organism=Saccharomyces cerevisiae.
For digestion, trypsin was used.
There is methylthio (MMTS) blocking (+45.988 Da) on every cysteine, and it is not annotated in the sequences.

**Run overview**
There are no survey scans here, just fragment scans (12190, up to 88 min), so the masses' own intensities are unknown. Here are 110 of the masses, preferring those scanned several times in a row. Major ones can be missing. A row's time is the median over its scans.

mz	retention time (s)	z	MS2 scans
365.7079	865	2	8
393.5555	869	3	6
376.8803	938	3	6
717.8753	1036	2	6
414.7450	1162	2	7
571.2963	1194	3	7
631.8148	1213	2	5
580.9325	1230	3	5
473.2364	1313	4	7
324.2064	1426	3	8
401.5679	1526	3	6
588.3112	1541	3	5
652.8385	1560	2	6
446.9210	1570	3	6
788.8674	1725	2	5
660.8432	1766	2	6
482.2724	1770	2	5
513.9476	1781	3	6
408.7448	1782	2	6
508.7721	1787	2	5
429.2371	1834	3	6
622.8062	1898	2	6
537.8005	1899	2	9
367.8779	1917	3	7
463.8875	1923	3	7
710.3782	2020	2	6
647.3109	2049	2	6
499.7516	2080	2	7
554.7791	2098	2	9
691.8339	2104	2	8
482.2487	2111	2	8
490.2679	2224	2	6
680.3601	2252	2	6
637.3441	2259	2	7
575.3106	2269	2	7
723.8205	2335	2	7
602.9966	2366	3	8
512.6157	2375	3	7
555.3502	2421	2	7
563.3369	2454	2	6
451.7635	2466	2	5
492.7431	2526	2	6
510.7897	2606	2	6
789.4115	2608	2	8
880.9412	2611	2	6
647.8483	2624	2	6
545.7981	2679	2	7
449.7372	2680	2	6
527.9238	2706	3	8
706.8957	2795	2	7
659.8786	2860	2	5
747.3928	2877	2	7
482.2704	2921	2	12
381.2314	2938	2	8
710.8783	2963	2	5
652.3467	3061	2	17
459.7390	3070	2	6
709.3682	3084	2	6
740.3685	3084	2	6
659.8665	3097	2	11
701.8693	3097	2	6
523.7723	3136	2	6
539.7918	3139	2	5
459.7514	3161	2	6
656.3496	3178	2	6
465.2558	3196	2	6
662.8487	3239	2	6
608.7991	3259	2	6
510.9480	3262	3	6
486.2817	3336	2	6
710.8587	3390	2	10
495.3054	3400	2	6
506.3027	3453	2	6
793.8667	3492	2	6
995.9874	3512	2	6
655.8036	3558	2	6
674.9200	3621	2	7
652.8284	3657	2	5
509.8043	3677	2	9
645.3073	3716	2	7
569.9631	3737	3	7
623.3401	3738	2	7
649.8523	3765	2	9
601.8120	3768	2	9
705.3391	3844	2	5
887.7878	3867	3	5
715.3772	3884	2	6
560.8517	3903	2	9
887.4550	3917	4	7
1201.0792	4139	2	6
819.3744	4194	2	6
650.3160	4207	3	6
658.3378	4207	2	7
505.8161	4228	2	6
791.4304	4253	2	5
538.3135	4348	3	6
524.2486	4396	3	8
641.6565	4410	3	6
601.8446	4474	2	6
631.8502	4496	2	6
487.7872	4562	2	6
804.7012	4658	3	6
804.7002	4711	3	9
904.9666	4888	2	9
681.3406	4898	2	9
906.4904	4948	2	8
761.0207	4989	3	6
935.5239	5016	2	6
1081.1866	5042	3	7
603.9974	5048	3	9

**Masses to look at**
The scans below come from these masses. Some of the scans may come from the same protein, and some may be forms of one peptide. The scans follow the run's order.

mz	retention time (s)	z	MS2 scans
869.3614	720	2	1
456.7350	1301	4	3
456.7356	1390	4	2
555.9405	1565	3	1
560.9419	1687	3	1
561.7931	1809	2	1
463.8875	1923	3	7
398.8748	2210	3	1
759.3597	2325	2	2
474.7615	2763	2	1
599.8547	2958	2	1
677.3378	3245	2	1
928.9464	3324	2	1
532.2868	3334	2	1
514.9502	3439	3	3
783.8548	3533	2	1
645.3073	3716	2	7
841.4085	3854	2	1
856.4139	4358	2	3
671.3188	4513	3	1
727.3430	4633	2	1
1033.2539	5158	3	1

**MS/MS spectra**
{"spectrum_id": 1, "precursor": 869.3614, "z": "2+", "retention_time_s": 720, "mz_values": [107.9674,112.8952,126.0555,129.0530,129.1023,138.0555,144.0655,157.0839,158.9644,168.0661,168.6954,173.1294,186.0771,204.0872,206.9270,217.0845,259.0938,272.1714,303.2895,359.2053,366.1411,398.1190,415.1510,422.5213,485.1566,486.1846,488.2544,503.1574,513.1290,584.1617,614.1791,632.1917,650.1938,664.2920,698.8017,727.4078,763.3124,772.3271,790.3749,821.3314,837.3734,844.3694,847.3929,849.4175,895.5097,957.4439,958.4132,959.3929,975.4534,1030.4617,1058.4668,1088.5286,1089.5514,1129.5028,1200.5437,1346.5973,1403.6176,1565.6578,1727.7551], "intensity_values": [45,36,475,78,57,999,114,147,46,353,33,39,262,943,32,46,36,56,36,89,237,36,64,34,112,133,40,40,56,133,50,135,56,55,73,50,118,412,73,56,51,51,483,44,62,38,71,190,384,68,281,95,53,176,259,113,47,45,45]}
Peaks accounted for: 272.1714 y2 +PR, 359.2053 y3 +S, 488.2544 y4 +E, 790.3749 y8, 847.3929 y9 +G, 975.4534 y10 +Q, 1088.5286 y11 +I, 259.0938 b2 +EE, 503.1574 b4 +ED, 650.1938 b5 +M(+15.99), 957.4439 y10-18, 958.4132 y10-17, 485.1566 b4-18, 632.1917 b5-18, 837.3734 precursor-64^2
Candidate sequences:
1. EEEDM(+15.99)IQGGSSAESPR [99%]
Source protein: Vacuolar arginine/histidine antiporter YPQ2 (YPQ2, Q06328)

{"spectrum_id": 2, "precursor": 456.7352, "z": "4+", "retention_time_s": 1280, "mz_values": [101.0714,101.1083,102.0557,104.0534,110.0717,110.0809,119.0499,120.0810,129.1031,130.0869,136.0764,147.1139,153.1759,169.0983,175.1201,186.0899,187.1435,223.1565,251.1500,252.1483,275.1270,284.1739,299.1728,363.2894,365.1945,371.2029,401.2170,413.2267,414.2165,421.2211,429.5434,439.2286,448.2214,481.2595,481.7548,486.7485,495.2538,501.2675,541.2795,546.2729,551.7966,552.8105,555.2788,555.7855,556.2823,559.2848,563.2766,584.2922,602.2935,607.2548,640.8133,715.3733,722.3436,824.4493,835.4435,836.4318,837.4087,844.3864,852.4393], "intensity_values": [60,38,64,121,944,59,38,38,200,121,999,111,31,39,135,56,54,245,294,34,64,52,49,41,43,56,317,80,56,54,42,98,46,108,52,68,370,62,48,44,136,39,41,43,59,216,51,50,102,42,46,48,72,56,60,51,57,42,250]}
Peaks accounted for: 147.1139 y1 +K, 284.1739 y2 +H, 371.2029 y3 +S, 559.2848 y5 +TS, 722.3436 y6 +Y, 835.4435 y7 +L, 486.7485 y8^2 +H, 555.2788 y9^2 +H, 251.1500 b2 +HI, 439.2286 b4 +TS, 602.2935 b5 +Y, 715.3733 b6 +L, 852.4393 b7 +H, 495.2538 b8^2 +H, 551.7966 b9^2 +L, 129.1031 y1-18, 130.0869 y1-17, 541.2795 y5-18, 546.2729 y9-18^2, 421.2211 b4-18, 584.2922 b5-18, 223.1565 a2, 275.1270 internal HH, 414.2165 internal YLH, 101.1083 imm K, 110.0717 imm H, 136.0764 imm Y, 555.7855 y9^2+i, 556.2823 y9^2+2i
Candidate sequences:
1. HITSYLHHLYTSSHK [99%]
Source protein: Protein MAM3 (MAM3, Q12296)

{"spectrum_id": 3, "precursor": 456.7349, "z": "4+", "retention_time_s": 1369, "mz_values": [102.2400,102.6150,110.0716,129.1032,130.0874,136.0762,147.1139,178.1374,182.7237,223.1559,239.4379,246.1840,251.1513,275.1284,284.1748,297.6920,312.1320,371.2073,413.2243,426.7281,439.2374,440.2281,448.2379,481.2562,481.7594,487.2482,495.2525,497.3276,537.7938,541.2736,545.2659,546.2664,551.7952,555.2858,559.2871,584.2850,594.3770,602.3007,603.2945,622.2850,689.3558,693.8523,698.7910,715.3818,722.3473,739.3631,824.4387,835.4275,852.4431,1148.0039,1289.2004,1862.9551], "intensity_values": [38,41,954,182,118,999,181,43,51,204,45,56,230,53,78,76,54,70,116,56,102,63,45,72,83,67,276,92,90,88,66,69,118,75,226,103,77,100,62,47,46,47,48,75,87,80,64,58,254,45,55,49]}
The same precursor as scan 2. Shared peaks include scan 2's b9^2, y1, y2, y3, y5, y6, y7 and y9^2.
Peaks accounted for: 147.1139 y1 +K, 284.1748 y2 +H, 371.2073 y3 +S, 559.2871 y5 +TS, 722.3473 y6 +Y, 835.4275 y7 +L, 555.2858 y9^2 +HH, 251.1513 b2 +HI, 439.2374 b4 +TS, 602.3007 b5 +Y, 715.3818 b6 +L, 852.4431 b7 +H, 426.7281 b7^2, 495.2525 b8^2 +H, 551.7952 b9^2 +L, 129.1032 y1-18, 130.0874 y1-17, 440.2281 y4-18, 541.2736 y5-18, 546.2664 y9-18^2, 584.2850 b5-18, 223.1559 a2, 275.1284 internal HH, 312.1320 internal SSH, 110.0716 imm H, 136.0762 imm Y
Candidate sequences:
1. HITSYLHHLYTSSHK [99%]
Source protein: Protein MAM3 (MAM3, Q12296)

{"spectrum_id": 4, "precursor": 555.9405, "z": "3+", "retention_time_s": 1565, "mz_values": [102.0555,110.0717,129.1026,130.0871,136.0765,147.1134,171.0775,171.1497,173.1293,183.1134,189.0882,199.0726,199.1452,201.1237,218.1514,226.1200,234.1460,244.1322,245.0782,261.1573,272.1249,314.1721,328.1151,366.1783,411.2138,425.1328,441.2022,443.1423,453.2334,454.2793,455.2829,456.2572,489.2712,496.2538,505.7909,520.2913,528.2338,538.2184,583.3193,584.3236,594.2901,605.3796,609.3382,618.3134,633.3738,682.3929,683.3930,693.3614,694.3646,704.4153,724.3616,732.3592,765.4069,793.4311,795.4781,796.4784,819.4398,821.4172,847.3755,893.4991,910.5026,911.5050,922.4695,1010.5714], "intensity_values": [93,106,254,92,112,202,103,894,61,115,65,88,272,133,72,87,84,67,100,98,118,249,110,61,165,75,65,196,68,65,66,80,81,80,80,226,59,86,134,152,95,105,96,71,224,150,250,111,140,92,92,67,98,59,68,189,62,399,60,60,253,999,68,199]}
Peaks accounted for: 147.1134 y1 +K, 261.1573 y2 +N, 489.2712 y4 +DL, 618.3134 y5 +E, 732.3592 y6 +N, 847.3755 y7 +D, 520.2913 b4, 633.3738 b5 +I, 704.4153 b6 +A, 819.4398 b7 +D, 129.1026 y1-18, 130.0871 y1-17, 244.1322 y2-17, 605.3796 a5, 102.0555 imm E, 136.0765 imm Y
Candidate sequences:
1. YRVTIADDNEDLNK [99%]
Source protein: Probable intramembrane protease YKL100C (YKL100C, P34248)

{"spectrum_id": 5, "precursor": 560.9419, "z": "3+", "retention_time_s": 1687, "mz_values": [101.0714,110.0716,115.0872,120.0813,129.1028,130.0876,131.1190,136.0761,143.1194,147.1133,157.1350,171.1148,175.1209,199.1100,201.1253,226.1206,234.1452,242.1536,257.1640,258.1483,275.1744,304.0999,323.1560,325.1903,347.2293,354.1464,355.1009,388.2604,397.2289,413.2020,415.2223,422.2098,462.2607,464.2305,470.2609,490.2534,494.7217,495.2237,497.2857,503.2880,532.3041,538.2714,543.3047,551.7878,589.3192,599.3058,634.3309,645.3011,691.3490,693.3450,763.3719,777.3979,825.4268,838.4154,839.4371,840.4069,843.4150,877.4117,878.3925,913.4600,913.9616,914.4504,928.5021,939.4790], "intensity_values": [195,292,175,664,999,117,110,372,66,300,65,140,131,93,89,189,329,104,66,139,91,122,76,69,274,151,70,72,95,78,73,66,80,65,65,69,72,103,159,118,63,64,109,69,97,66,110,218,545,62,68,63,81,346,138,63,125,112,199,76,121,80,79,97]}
Peaks accounted for: 147.1133 y1 +K, 275.1744 y2 +Q, 388.2604 y3 +L, 503.2880 y4 +D, 634.3309 y5 +M, 691.3490 y6 +G, 838.4154 y7 +F, 939.4790 y8 +T, 645.3011 b5, 323.1560 b5^2, 843.4150 b7 +PT, 422.2098 b7^2, 129.1028 y1-18, 130.0876 y1-17, 257.1640 y2-18, 258.1483 y2-17, 413.2020 b7-18^2, 304.0999 internal GMD, 354.1464 internal HTD, 101.0714 imm Q, 110.0716 imm H, 120.0813 imm F, 136.0761 imm Y
Candidate sequences:
1. YKHTDPTFGMDLQK [99%]
Source protein: Putative redox protein FMP46, mitochondrial (FMP46, P36141)

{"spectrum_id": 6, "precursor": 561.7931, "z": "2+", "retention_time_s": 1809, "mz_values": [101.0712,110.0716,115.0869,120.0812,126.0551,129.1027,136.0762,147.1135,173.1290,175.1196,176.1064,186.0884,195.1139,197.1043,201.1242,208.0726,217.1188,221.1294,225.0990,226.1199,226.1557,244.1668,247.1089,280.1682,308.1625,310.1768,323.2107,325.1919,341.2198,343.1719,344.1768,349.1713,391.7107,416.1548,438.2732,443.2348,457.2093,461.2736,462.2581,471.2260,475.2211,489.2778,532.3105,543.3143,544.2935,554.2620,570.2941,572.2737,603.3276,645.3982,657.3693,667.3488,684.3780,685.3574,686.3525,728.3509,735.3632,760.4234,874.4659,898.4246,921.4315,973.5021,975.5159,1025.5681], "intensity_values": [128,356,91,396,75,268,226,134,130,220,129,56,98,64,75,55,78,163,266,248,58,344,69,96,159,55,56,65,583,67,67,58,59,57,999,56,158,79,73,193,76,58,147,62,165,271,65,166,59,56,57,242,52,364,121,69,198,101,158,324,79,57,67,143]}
Peaks accounted for: 147.1135 y1 +K, 461.2736 y4 +SNI, 532.3105 y5 +A, 645.3982 y6 +I, 760.4234 y7 +D, 874.4659 y8 +N, 975.5159 y9 +T, 129.1027 y1-18, 221.1294 a2, 120.0812 imm F
Candidate sequences:
1. FTNDIASNIK [90%]
Source protein: Putative redox protein FMP46, mitochondrial (FMP46, P36141)

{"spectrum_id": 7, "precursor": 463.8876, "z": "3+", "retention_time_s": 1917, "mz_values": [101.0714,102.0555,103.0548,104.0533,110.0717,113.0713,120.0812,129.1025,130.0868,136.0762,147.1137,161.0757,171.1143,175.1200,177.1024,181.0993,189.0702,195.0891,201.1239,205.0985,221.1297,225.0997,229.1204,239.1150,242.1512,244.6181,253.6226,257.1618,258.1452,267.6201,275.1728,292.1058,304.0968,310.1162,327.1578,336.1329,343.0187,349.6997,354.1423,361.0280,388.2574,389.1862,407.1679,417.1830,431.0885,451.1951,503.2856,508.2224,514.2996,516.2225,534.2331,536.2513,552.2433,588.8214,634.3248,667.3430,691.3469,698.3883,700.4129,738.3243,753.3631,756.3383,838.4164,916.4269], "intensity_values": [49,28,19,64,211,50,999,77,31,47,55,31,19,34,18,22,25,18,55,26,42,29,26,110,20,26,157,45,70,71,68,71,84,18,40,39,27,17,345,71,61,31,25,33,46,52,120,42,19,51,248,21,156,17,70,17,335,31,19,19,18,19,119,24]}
Compared with scan 5, this peptide measures about 291.16 Da lighter. Recurring here: that scan's y1, y2, y3, y4, y5, y6 and y7. Shifted by that mass: scan 5's b5 to 354.1423 (b3 here), b7 to 552.2433 (b5 here).
Peaks accounted for: 147.1137 y1 +K, 275.1728 y2 +Q, 388.2574 y3 +L, 503.2856 y4 +D, 634.3248 y5 +M, 691.3469 y6 +G, 838.4164 y7 +F, 239.1150 b2 +HT, 354.1423 b3 +D, 451.1951 b4 +P, 552.2433 b5 +T, 756.3383 b7 +FG, 129.1025 y1-18, 130.0868 y1-17, 257.1618 y2-18, 258.1452 y2-17, 336.1329 b3-18, 534.2331 b5-18, 267.6201 b5-18^2, 738.3243 b7-18, 161.0757 internal GM-28, 177.1024 internal FG-28, 189.0702 internal GM, 201.1239 internal DL-28, 205.0985 internal FG, 229.1204 internal DL, 242.1512 internal LQ, 304.0968 internal GMD, 417.1830 internal GMDL, 101.0714 imm Q, 104.0533 imm M, 110.0717 imm H, 120.0812 imm F
Candidate sequences:
1. HTDPTFGMDLQK [99%]
Source protein: Putative redox protein FMP46, mitochondrial (FMP46, P36141)

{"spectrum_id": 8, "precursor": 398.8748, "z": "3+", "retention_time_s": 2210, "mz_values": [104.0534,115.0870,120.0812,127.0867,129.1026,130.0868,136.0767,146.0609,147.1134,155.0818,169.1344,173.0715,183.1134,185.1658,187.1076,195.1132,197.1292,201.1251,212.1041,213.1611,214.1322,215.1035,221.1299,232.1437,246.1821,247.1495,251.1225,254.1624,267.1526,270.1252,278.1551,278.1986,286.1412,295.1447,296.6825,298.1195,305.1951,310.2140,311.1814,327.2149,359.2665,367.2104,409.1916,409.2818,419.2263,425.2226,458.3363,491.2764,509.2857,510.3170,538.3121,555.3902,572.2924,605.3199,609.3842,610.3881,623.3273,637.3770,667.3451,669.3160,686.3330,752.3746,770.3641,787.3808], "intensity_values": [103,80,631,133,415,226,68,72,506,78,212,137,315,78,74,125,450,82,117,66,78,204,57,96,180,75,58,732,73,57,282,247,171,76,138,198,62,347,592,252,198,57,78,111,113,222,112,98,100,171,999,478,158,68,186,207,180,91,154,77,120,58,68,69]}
Peaks accounted for: 147.1134 y1 +K, 278.1551 y2 +M, 425.2226 y3 +F, 572.2924 y4 +F, 686.3330 y5 +N, 787.3808 y6 +T, 254.1624 b2 +RP, 311.1814 b3 +G, 509.2857 b5 +PT, 623.3273 b6 +N, 129.1026 y1-18, 130.0868 y1-17, 669.3160 y5-17, 770.3641 y6-17, 491.2764 b5-18, 605.3199 b6-18, 409.1916 internal NFF, 104.0534 imm M, 120.0812 imm F
Candidate sequences:
1. RPGPTNFFMK [99%]
Source protein: Putative aldehyde dehydrogenase-like protein YHR039C (MSC7, P38694)

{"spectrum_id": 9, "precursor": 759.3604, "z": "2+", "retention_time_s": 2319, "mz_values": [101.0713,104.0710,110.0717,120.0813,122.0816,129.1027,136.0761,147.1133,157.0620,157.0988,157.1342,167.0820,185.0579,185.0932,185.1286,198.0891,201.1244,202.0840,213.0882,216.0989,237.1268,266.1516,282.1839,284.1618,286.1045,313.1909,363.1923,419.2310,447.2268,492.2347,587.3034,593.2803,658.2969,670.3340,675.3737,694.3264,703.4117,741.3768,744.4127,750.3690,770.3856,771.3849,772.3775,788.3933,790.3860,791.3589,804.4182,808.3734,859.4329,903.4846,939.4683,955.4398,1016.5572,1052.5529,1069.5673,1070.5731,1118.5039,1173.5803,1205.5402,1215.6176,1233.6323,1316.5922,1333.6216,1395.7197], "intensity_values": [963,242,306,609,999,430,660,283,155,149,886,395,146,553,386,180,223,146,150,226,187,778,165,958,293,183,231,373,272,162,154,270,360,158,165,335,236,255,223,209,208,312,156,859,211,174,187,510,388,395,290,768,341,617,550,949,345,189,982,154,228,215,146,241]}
Peaks accounted for: 147.1133 y1 +K, 363.1923 y3 +TD, 492.2347 y4 +E, 593.2803 y5 +T, 694.3264 y6 +T, 808.3734 y7 +N, 955.4398 y8 +F, 1118.5039 y9 +Y, 1205.5402 y10 +S, 185.1286 b2 +AL, 313.1909 b3 +Q, 129.1027 y1-18, 658.2969 y11-18^2, 157.1342 a2, 750.3690 precursor-18^2, 101.0713 imm Q, 120.0813 imm F, 136.0761 imm Y
Candidate sequences:
1. ALQSYFNTTETDK [99%]
Source protein: Protein EFR3 (EFR3, Q03653)

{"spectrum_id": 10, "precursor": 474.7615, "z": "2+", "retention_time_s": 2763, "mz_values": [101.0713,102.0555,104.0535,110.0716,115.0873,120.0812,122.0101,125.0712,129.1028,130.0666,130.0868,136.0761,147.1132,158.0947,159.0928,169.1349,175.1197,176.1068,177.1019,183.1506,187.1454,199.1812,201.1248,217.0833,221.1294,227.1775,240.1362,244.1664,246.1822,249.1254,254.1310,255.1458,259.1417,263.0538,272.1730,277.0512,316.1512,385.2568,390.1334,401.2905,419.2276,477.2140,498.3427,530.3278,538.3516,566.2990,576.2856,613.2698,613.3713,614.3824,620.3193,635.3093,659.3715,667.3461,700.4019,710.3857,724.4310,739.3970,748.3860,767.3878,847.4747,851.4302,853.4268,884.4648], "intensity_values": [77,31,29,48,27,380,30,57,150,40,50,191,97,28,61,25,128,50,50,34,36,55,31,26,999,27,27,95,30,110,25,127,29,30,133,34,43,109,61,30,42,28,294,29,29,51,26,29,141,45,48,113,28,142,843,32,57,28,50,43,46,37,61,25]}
Peaks accounted for: 175.1197 y1 +R, 272.1730 y2 +P, 385.2568 y3 +L, 498.3427 y4 +I, 613.3713 y5 +D, 700.4019 y6 +S, 847.4747 y7 +F, 249.1254 b2 +TF, 158.0947 y1-17, 255.1458 y2-17, 221.1294 a2, 199.1812 internal IL-28, 227.1775 internal IL, 316.1512 internal SDI, 120.0812 imm F
Candidate sequences:
1. TFSDILPR [99%]
Source protein: Uncharacterized protein YOR385W (YOR385W, Q08909)

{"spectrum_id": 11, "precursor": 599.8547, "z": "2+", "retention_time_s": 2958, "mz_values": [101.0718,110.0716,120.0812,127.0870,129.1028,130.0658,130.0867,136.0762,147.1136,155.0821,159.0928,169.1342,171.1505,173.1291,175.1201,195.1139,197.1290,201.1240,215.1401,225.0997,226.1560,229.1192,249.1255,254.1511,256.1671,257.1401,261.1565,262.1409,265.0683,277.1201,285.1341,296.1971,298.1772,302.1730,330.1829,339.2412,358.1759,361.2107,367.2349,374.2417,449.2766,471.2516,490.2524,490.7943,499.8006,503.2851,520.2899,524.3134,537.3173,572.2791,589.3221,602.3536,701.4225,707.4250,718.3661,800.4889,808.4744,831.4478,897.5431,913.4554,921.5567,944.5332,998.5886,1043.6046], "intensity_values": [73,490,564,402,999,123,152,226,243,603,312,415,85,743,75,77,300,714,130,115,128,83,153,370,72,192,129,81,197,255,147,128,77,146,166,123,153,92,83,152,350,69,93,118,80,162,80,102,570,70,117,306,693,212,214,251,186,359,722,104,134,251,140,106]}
Peaks accounted for: 147.1136 y1 +K, 261.1565 y3 +GG, 374.2417 y4 +L, 503.2851 y5 +E, 602.3536 y6 +V, 701.4225 y7 +V, 800.4889 y8 +V, 897.5431 y9 +P, 449.2766 y9^2, 998.5886 y10 +T, 499.8006 y10^2, 201.1240 b2 +SL, 302.1730 b3 +T, 129.1028 y1-18, 130.0867 y1-17, 490.7943 y10-18^2, 173.1291 a2, 296.1971 internal PVV, 298.1772 internal TPV, 524.3134 internal PVVVE
Candidate sequences:
1. SLTPVVVELGGK [99%]
Source protein: Putative aldehyde dehydrogenase-like protein YHR039C (MSC7, P38694)
Probable second peptide in the scan: GPVLLEVEVDK, charge 2, m/z 599.34; its peaks: 155.0821 b2, 254.1511 b3, 262.1409 y2, 361.2107 y3, 367.2349 b4, 490.2524 y4, 589.3221 y5, 718.3661 y6, 831.4478 y7, 944.5332 y8, 1043.6046 y9

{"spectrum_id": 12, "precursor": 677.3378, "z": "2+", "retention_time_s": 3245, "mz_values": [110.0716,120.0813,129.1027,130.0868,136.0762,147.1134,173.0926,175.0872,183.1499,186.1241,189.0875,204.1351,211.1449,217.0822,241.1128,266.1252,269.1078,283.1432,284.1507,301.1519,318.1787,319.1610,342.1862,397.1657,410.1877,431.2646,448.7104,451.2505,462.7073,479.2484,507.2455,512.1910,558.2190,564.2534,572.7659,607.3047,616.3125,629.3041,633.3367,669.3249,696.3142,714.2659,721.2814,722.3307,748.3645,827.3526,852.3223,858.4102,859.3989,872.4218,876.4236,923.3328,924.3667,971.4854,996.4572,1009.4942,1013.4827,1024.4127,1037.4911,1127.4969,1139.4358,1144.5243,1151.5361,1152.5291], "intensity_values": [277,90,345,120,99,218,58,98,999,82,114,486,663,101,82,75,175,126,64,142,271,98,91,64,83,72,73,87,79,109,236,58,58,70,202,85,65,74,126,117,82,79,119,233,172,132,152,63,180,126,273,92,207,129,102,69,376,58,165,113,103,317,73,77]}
Peaks accounted for: 147.1134 y1 +K, 872.4218 y7, 971.4854 y8 +V, 129.1027 y1-18, 130.0868 y1-17, 120.0813 imm F, 136.0762 imm Y
Candidate sequences:
1. GDPIVFDYVNSK [90%]
Source protein: Vacuolar cation-chloride cotransporter 1 (VHC1, P38329)

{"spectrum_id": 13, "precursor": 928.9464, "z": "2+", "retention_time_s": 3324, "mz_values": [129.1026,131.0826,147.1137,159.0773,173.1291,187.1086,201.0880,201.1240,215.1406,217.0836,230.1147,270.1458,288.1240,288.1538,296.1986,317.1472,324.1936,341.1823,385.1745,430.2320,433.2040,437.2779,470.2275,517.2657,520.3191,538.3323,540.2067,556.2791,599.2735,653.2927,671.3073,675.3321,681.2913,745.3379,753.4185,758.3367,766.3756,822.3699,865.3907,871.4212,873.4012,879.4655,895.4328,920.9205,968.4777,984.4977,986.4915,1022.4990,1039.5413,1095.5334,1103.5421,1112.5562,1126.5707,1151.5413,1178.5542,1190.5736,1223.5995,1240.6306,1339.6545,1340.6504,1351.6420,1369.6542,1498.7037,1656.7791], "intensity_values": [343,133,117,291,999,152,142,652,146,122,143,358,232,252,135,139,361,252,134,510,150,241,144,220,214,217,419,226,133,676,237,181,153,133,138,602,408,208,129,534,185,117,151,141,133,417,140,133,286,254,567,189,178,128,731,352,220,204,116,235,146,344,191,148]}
Peaks accounted for: 556.2791 y5, 671.3073 y6 +D, 758.3367 y7 +S, 871.4212 y8 +L, 984.4977 y9 +L, 1112.5562 y10 +Q, 1240.6306 y11 +Q, 1369.6542 y12 +E, 1498.7037 y13 +E, 1656.7791 y15 +SA, 201.1240 b2 +SL, 288.1538 b3 +S, 745.3379 b7, 873.4012 b8 +Q, 986.4915 b9 +L, 653.2927 y6-18, 1095.5334 y10-17, 1223.5995 y11-17, 1351.6420 y12-18, 270.1458 b3-18, 341.1823 b4-18, 470.2275 b5-18, 599.2735 b6-18, 968.4777 b9-18, 173.1291 a2, 131.0826 internal SA-28, 159.0773 internal SA, 201.0880 internal AE
Candidate sequences:
1. SLSAEEQQLLSDHAELS [99%]
Source protein: Protein MAM3 (MAM3, Q12296)

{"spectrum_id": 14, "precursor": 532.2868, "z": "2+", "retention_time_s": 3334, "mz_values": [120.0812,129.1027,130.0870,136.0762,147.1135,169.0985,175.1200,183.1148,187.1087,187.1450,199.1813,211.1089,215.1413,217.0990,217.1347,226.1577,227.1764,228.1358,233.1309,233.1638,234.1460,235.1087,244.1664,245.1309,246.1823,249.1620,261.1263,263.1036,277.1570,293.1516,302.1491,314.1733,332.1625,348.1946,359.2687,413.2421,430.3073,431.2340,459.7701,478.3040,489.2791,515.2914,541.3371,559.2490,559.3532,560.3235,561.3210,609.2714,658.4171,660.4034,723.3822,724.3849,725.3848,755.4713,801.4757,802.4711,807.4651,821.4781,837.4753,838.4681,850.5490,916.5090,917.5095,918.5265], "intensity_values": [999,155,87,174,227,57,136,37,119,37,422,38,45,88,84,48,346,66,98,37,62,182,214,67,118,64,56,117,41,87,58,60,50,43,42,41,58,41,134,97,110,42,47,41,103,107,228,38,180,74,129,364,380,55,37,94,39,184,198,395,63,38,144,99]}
Peaks accounted for: 147.1135 y1 +K, 246.1823 y2 +V, 359.2687 y3 +L, 430.3073 y4 +A, 559.3532 y5 +E, 801.4757 y7 +EL, 916.5090 y8 +D, 263.1036 b2 +FD, 129.1027 y1-18, 130.0870 y1-17, 541.3371 y5-18, 235.1087 a2, 314.1733 internal LEA, 413.2421 internal EALV, 120.0812 imm F
Candidate sequences:
1. FDELEALVK [99%]
Source protein: Putative aldehyde dehydrogenase-like protein YHR039C (MSC7, P38694)

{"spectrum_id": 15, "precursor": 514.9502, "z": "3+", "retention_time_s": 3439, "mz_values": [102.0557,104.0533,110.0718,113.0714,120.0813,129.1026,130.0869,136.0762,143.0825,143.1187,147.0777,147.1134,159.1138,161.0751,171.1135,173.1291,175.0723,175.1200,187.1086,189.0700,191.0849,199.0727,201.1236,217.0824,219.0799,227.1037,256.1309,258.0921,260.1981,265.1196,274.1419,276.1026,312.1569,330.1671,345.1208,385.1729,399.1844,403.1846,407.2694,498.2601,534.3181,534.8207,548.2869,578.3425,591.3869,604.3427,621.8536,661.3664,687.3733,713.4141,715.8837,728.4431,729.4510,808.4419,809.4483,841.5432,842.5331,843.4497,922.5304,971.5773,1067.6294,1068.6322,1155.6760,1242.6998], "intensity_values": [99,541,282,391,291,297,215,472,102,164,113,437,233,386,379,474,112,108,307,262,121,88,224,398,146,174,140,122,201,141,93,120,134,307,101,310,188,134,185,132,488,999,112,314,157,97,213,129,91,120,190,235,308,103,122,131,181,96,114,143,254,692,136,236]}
Peaks accounted for: 147.1134 y1 +K, 260.1981 y2 +L, 407.2694 y3 +F, 591.3869 y5 +AI, 728.4431 y6 +H, 1067.6294 y9 +PEL, 534.3181 y9^2, 171.1135 b2 +IG, 129.1026 y1-18, 130.0869 y1-17, 143.1187 a2, 258.0921 internal GMS-18, 276.1026 internal GMS, 548.2869 internal PELHA, 661.3664 internal PELHAI, 102.0557 imm E, 104.0533 imm M, 110.0718 imm H, 120.0813 imm F
Candidate sequences:
1. IGMSSPELHAIFLK [99%]
Source protein: Uncharacterized ABC transporter ATP-binding protein YDR061W (YDR061W, Q12298)

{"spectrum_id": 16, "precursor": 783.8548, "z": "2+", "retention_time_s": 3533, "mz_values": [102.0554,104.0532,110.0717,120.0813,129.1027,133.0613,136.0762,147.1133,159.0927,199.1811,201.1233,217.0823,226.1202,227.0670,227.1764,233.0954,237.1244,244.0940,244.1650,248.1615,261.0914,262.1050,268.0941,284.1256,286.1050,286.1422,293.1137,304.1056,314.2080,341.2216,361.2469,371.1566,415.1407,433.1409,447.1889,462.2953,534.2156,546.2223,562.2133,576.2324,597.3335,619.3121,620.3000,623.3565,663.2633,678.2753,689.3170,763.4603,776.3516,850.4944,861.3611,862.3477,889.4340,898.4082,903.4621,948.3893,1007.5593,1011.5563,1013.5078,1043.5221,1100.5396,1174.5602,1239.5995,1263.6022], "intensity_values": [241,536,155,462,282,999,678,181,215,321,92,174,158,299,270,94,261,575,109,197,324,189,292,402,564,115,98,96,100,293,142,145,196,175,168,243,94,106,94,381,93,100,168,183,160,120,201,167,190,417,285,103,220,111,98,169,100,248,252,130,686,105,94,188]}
Peaks accounted for: 133.0613 y1 +N, 262.1050 y2 +E, 678.2753 y6, 227.1764 b2 +LI, 314.2080 b3 +S, 597.3335 b6 +PGE, 889.4340 b8 +YE, 1174.5602 b11 +IGD, 244.0940 y2-18, 199.1811 a2, 284.1256 internal PGE, 286.1422 internal IGD, 371.1566 internal SPGE, 433.1409 internal GDME, 447.1889 internal PGEY, 576.2324 internal PGEYE, 689.3170 internal PGEYEI, 102.0554 imm E, 104.0532 imm M, 136.0762 imm Y
Candidate sequences:
1. LISPGEYEIGDMEN [99%]
Source protein: Uncharacterized ABC transporter ATP-binding protein YDR061W (YDR061W, Q12298)

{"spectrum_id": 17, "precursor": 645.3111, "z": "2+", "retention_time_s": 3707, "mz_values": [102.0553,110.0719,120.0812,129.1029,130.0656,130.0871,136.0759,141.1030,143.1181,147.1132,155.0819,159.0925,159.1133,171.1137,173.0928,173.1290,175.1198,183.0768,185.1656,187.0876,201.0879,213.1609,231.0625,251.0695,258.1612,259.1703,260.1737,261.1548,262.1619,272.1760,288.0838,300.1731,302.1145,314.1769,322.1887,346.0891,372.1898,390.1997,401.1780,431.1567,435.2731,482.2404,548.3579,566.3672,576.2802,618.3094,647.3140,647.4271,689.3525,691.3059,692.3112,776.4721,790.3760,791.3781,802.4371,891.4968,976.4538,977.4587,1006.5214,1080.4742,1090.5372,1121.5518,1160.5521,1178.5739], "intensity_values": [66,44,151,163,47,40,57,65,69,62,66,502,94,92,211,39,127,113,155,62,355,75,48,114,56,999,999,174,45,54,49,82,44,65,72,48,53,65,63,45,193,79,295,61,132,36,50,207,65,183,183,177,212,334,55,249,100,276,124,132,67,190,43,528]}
Peaks accounted for: 147.1132 y1 +K, 261.1548 y2 +N, 390.1997 y3 +E, 576.2802 y4 +W, 691.3059 y5 +D, 790.3760 y6 +V, 976.4538 y7 +W, 201.0879 b2 +EA, 129.1029 y1-18, 130.0871 y1-17, 372.1898 y3-18, 183.0768 b2-18, 482.2404 b4-18, 102.0553 a1, 173.0928 a2, 431.1567 internal DWE, 159.0925 imm W
Candidate sequences:
1. EALWVDWENK [99%]
Source protein: Putative redox protein FMP46, mitochondrial (FMP46, P36141)

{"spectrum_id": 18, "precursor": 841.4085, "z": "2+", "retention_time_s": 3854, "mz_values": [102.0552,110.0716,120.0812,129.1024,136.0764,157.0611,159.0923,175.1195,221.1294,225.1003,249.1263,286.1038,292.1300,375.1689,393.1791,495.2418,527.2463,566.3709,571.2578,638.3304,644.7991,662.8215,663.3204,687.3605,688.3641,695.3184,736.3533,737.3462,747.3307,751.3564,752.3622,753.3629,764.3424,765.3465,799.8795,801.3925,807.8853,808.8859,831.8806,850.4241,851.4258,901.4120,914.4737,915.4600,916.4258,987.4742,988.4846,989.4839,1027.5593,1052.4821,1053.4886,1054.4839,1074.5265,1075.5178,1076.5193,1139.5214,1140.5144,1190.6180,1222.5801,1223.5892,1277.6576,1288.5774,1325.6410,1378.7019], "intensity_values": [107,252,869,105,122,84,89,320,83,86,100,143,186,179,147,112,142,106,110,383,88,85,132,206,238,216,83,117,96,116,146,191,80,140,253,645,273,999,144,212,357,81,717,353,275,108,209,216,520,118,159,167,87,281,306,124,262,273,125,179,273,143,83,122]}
Peaks accounted for: 175.1195 y1 +R, 638.3304 y5, 801.3925 y6 +Y, 914.4737 y7 +L, 1027.5593 y8 +L, 1190.6180 y9 +Y, 1277.6576 y10 +S, 1378.7019 y11 +T, 157.0611 b2-18, 286.1038 b3-18, 102.0552 imm E, 136.0764 imm Y
Candidate sequences:
1. SSETSYLLYYVNSR [99%]
Source protein: Protein EFR3 (EFR3, Q03653)

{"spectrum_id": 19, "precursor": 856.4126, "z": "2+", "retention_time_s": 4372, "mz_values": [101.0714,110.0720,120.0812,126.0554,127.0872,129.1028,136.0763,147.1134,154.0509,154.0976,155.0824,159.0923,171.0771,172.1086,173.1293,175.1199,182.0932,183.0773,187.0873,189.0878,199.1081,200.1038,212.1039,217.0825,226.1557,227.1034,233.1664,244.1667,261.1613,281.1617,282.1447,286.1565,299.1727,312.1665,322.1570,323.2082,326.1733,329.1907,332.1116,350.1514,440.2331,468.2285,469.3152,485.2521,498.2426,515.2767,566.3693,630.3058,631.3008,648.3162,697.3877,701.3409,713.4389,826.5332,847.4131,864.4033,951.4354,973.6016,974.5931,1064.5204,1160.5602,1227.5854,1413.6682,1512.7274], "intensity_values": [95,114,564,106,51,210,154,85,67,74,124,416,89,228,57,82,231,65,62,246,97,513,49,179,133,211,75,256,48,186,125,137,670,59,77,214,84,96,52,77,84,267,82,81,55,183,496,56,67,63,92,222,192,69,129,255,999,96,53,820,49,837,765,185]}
Peaks accounted for: 175.1199 y1 +R, 329.1907 y3 +GP, 515.2767 y4 +W, 701.3409 y6 +GE, 864.4033 y7 +Y, 951.4354 y8 +S, 1064.5204 y9 +I, 1227.5854 y10 +Y, 1413.6682 y11 +W, 1512.7274 y12 +V, 200.1038 b2 +QA, 299.1727 b3 +V, 485.2521 b4 +W, 648.3162 b5 +Y, 312.1665 y3-17, 498.2426 y4-17, 182.0932 b2-18, 183.0773 b2-17, 281.1617 b3-18, 282.1447 b3-17, 468.2285 b4-17, 630.3058 b5-18, 101.0714 a1, 172.1086 a2, 847.4131 precursor-18^2, 127.0872 internal GP-28, 155.0824 internal GP, 286.1565 internal VW, 322.1570 internal WY-28, 350.1514 internal WY, 136.0763 imm Y, 159.0923 imm W
Candidate sequences:
1. QAVWYISYGEWGPR [99%]
Source protein: Cytochrome c oxidase subunit 5A, mitochondrial (COX5A, P00424)

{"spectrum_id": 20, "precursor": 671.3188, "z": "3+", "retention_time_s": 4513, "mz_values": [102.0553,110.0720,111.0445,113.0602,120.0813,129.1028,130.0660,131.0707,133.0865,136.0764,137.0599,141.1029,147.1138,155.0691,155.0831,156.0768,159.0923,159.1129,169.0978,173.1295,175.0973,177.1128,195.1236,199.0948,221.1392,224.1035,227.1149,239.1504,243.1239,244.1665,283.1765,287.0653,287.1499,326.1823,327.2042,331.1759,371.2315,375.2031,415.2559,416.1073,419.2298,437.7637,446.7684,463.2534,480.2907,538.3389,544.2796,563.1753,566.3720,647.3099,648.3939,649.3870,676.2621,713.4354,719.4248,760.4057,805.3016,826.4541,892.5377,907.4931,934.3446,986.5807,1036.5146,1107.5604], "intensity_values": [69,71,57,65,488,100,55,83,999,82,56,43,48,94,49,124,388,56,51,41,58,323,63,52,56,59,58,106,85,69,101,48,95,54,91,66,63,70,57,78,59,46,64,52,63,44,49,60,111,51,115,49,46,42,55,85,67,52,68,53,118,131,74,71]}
Peaks accounted for: 156.0768 y1 +H, 227.1149 y2 +A, 326.1823 y3 +V, 538.3389 y5 +LV, 892.5377 y9, 446.7684 y9^2, 287.0653 b2 +CH, 416.1073 b3 +E, 563.1753 b4 +F, 676.2621 b5 +L, 805.3016 b6 +E, 934.3446 b7 +E, 437.7637 y9-18^2, 371.2315 internal GTVL, 102.0553 imm E, 110.0720 imm H, 120.0813 imm F, 159.0923 imm W
Candidate sequences:
1. CHEFLEEWPGTVLVVAH [99%]
Source protein: Uncharacterized ABC transporter ATP-binding protein YDR061W (YDR061W, Q12298)

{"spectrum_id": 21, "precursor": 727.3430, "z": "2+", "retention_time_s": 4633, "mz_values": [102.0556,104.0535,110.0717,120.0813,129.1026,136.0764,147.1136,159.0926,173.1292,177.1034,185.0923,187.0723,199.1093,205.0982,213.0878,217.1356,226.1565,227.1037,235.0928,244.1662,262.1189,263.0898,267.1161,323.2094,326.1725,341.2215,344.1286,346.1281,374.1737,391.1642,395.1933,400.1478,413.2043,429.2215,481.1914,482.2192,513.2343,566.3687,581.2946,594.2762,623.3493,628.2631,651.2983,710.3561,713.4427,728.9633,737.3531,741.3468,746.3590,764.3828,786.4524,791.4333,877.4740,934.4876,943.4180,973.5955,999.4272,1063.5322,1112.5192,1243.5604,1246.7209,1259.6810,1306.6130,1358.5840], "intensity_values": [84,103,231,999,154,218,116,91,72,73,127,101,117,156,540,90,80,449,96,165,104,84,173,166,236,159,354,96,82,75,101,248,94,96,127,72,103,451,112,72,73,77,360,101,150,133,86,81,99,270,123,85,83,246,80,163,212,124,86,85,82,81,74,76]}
Peaks accounted for: 147.1136 y1 +K, 481.1914 y4 +CNA, 594.2762 y5 +L, 651.2983 y6 +G, 764.3828 y7 +L, 877.4740 y8 +L, 934.4876 y9 +G, 1063.5322 y10 +E, 1306.6130 y13 +GGE, 205.0982 b2 +FG, 262.1189 b3 +G, 391.1642 b4 +E, 129.1026 y1-18, 177.1034 a2, 341.2215 internal GLLG, 102.0556 imm E, 120.0813 imm F
Candidate sequences:
1. FGGEEGLLGLCNAK [99%]
Source protein: Putative aldehyde dehydrogenase-like protein YHR039C (MSC7, P38694)

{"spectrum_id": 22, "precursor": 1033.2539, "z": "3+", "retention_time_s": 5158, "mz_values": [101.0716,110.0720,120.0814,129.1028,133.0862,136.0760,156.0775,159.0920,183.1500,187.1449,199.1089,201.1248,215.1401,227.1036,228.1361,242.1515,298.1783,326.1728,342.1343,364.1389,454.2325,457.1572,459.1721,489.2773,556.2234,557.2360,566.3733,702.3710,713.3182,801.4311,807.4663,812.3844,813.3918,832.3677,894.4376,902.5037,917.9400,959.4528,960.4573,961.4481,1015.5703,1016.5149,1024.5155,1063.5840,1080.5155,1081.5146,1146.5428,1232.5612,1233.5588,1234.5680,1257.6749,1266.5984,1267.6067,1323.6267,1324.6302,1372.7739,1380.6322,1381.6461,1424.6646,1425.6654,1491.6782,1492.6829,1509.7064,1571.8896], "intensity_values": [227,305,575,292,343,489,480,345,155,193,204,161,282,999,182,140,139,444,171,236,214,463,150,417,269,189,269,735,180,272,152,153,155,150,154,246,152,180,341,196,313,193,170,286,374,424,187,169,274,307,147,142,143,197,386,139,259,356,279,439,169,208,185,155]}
Peaks accounted for: 702.3710 y6, 801.4311 y7 +V, 1015.5703 y9 +IT, 1257.6749 y11 +EI, 1063.5840 b12, 1372.7739 b15 +PVL, 807.4663 b17^2 +QI, 129.1028 y1-18, 101.0716 imm Q, 110.0720 imm H
Candidate sequences:
1. HLGIVAGGSGITPVLQILNEIITVPEDLTK [60%]
Source protein: Plasma membrane-associated coenzyme Q6 reductase PGA3 (PGA3, Q12746), if the peptide is right

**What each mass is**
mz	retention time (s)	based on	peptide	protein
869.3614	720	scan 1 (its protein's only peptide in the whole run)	EEEDM(+15.99)IQGGSSAESPR	YPQ2 (rests on one peptide)
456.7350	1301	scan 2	HITSYLHHLYTSSHK	MAM3
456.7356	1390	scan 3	HITSYLHHLYTSSHK	MAM3
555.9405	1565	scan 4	YRVTIADDNEDLNK	YKL100C
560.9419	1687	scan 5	YKHTDPTFGMDLQK	FMP46
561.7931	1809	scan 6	FTNDIASNIK	FMP46
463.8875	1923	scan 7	HTDPTFGMDLQK	FMP46
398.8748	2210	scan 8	RPGPTNFFMK	MSC7
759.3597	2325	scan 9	ALQSYFNTTETDK	EFR3
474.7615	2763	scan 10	TFSDILPR	YOR385W
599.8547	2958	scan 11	SLTPVVVELGGK	MSC7
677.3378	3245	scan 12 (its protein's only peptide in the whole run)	GDPIVFDYVNSK	VHC1 (rests on one peptide)
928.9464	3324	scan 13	SLSAEEQQLLSDHAELS	MAM3
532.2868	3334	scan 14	FDELEALVK	MSC7
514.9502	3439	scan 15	IGMSSPELHAIFLK	YDR061W
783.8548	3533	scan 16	LISPGEYEIGDMEN	YDR061W
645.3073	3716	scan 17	EALWVDWENK	FMP46
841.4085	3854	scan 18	SSETSYLLYYVNSR	EFR3
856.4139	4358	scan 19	QAVWYISYGEWGPR	COX5A
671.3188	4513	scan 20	CHEFLEEWPGTVLVVAH	YDR061W
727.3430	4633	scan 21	FGGEEGLLGLCNAK	MSC7
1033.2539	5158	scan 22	HLGIVAGGSGITPVLQILNEIITVPEDLTK (uncertain)	PGA3, if the peptide is right

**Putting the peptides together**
- Scans 2, 3 and 13: 2 peptides of Protein MAM3 (MAM3, Q12296). These scans cover residues 409-423 and 536-552 of its 706 residues.
- Scans 5, 6, 7 and 17: 4 peptides of Putative redox protein FMP46, mitochondrial (FMP46, P36141). These scans cover residues 17-26, 83-96 and 107-116 of its 133 residues.
- Scans 8, 11, 14 and 21: 4 peptides of Putative aldehyde dehydrogenase-like protein YHR039C (MSC7, P38694). These scans cover residues 217-226, 347-358, 441-449 and 572-585 of its 644 residues.
- Scans 9 and 18: 2 peptides of Protein EFR3 (EFR3, Q03653). These scans cover residues 33-46 and 250-262 of its 782 residues.
- Scans 15, 16 and 20: 3 peptides of Uncharacterized ABC transporter ATP-binding protein YDR061W (YDR061W, Q12298). These scans cover residues 385-398, 496-512 and 526-539 of its 539 residues.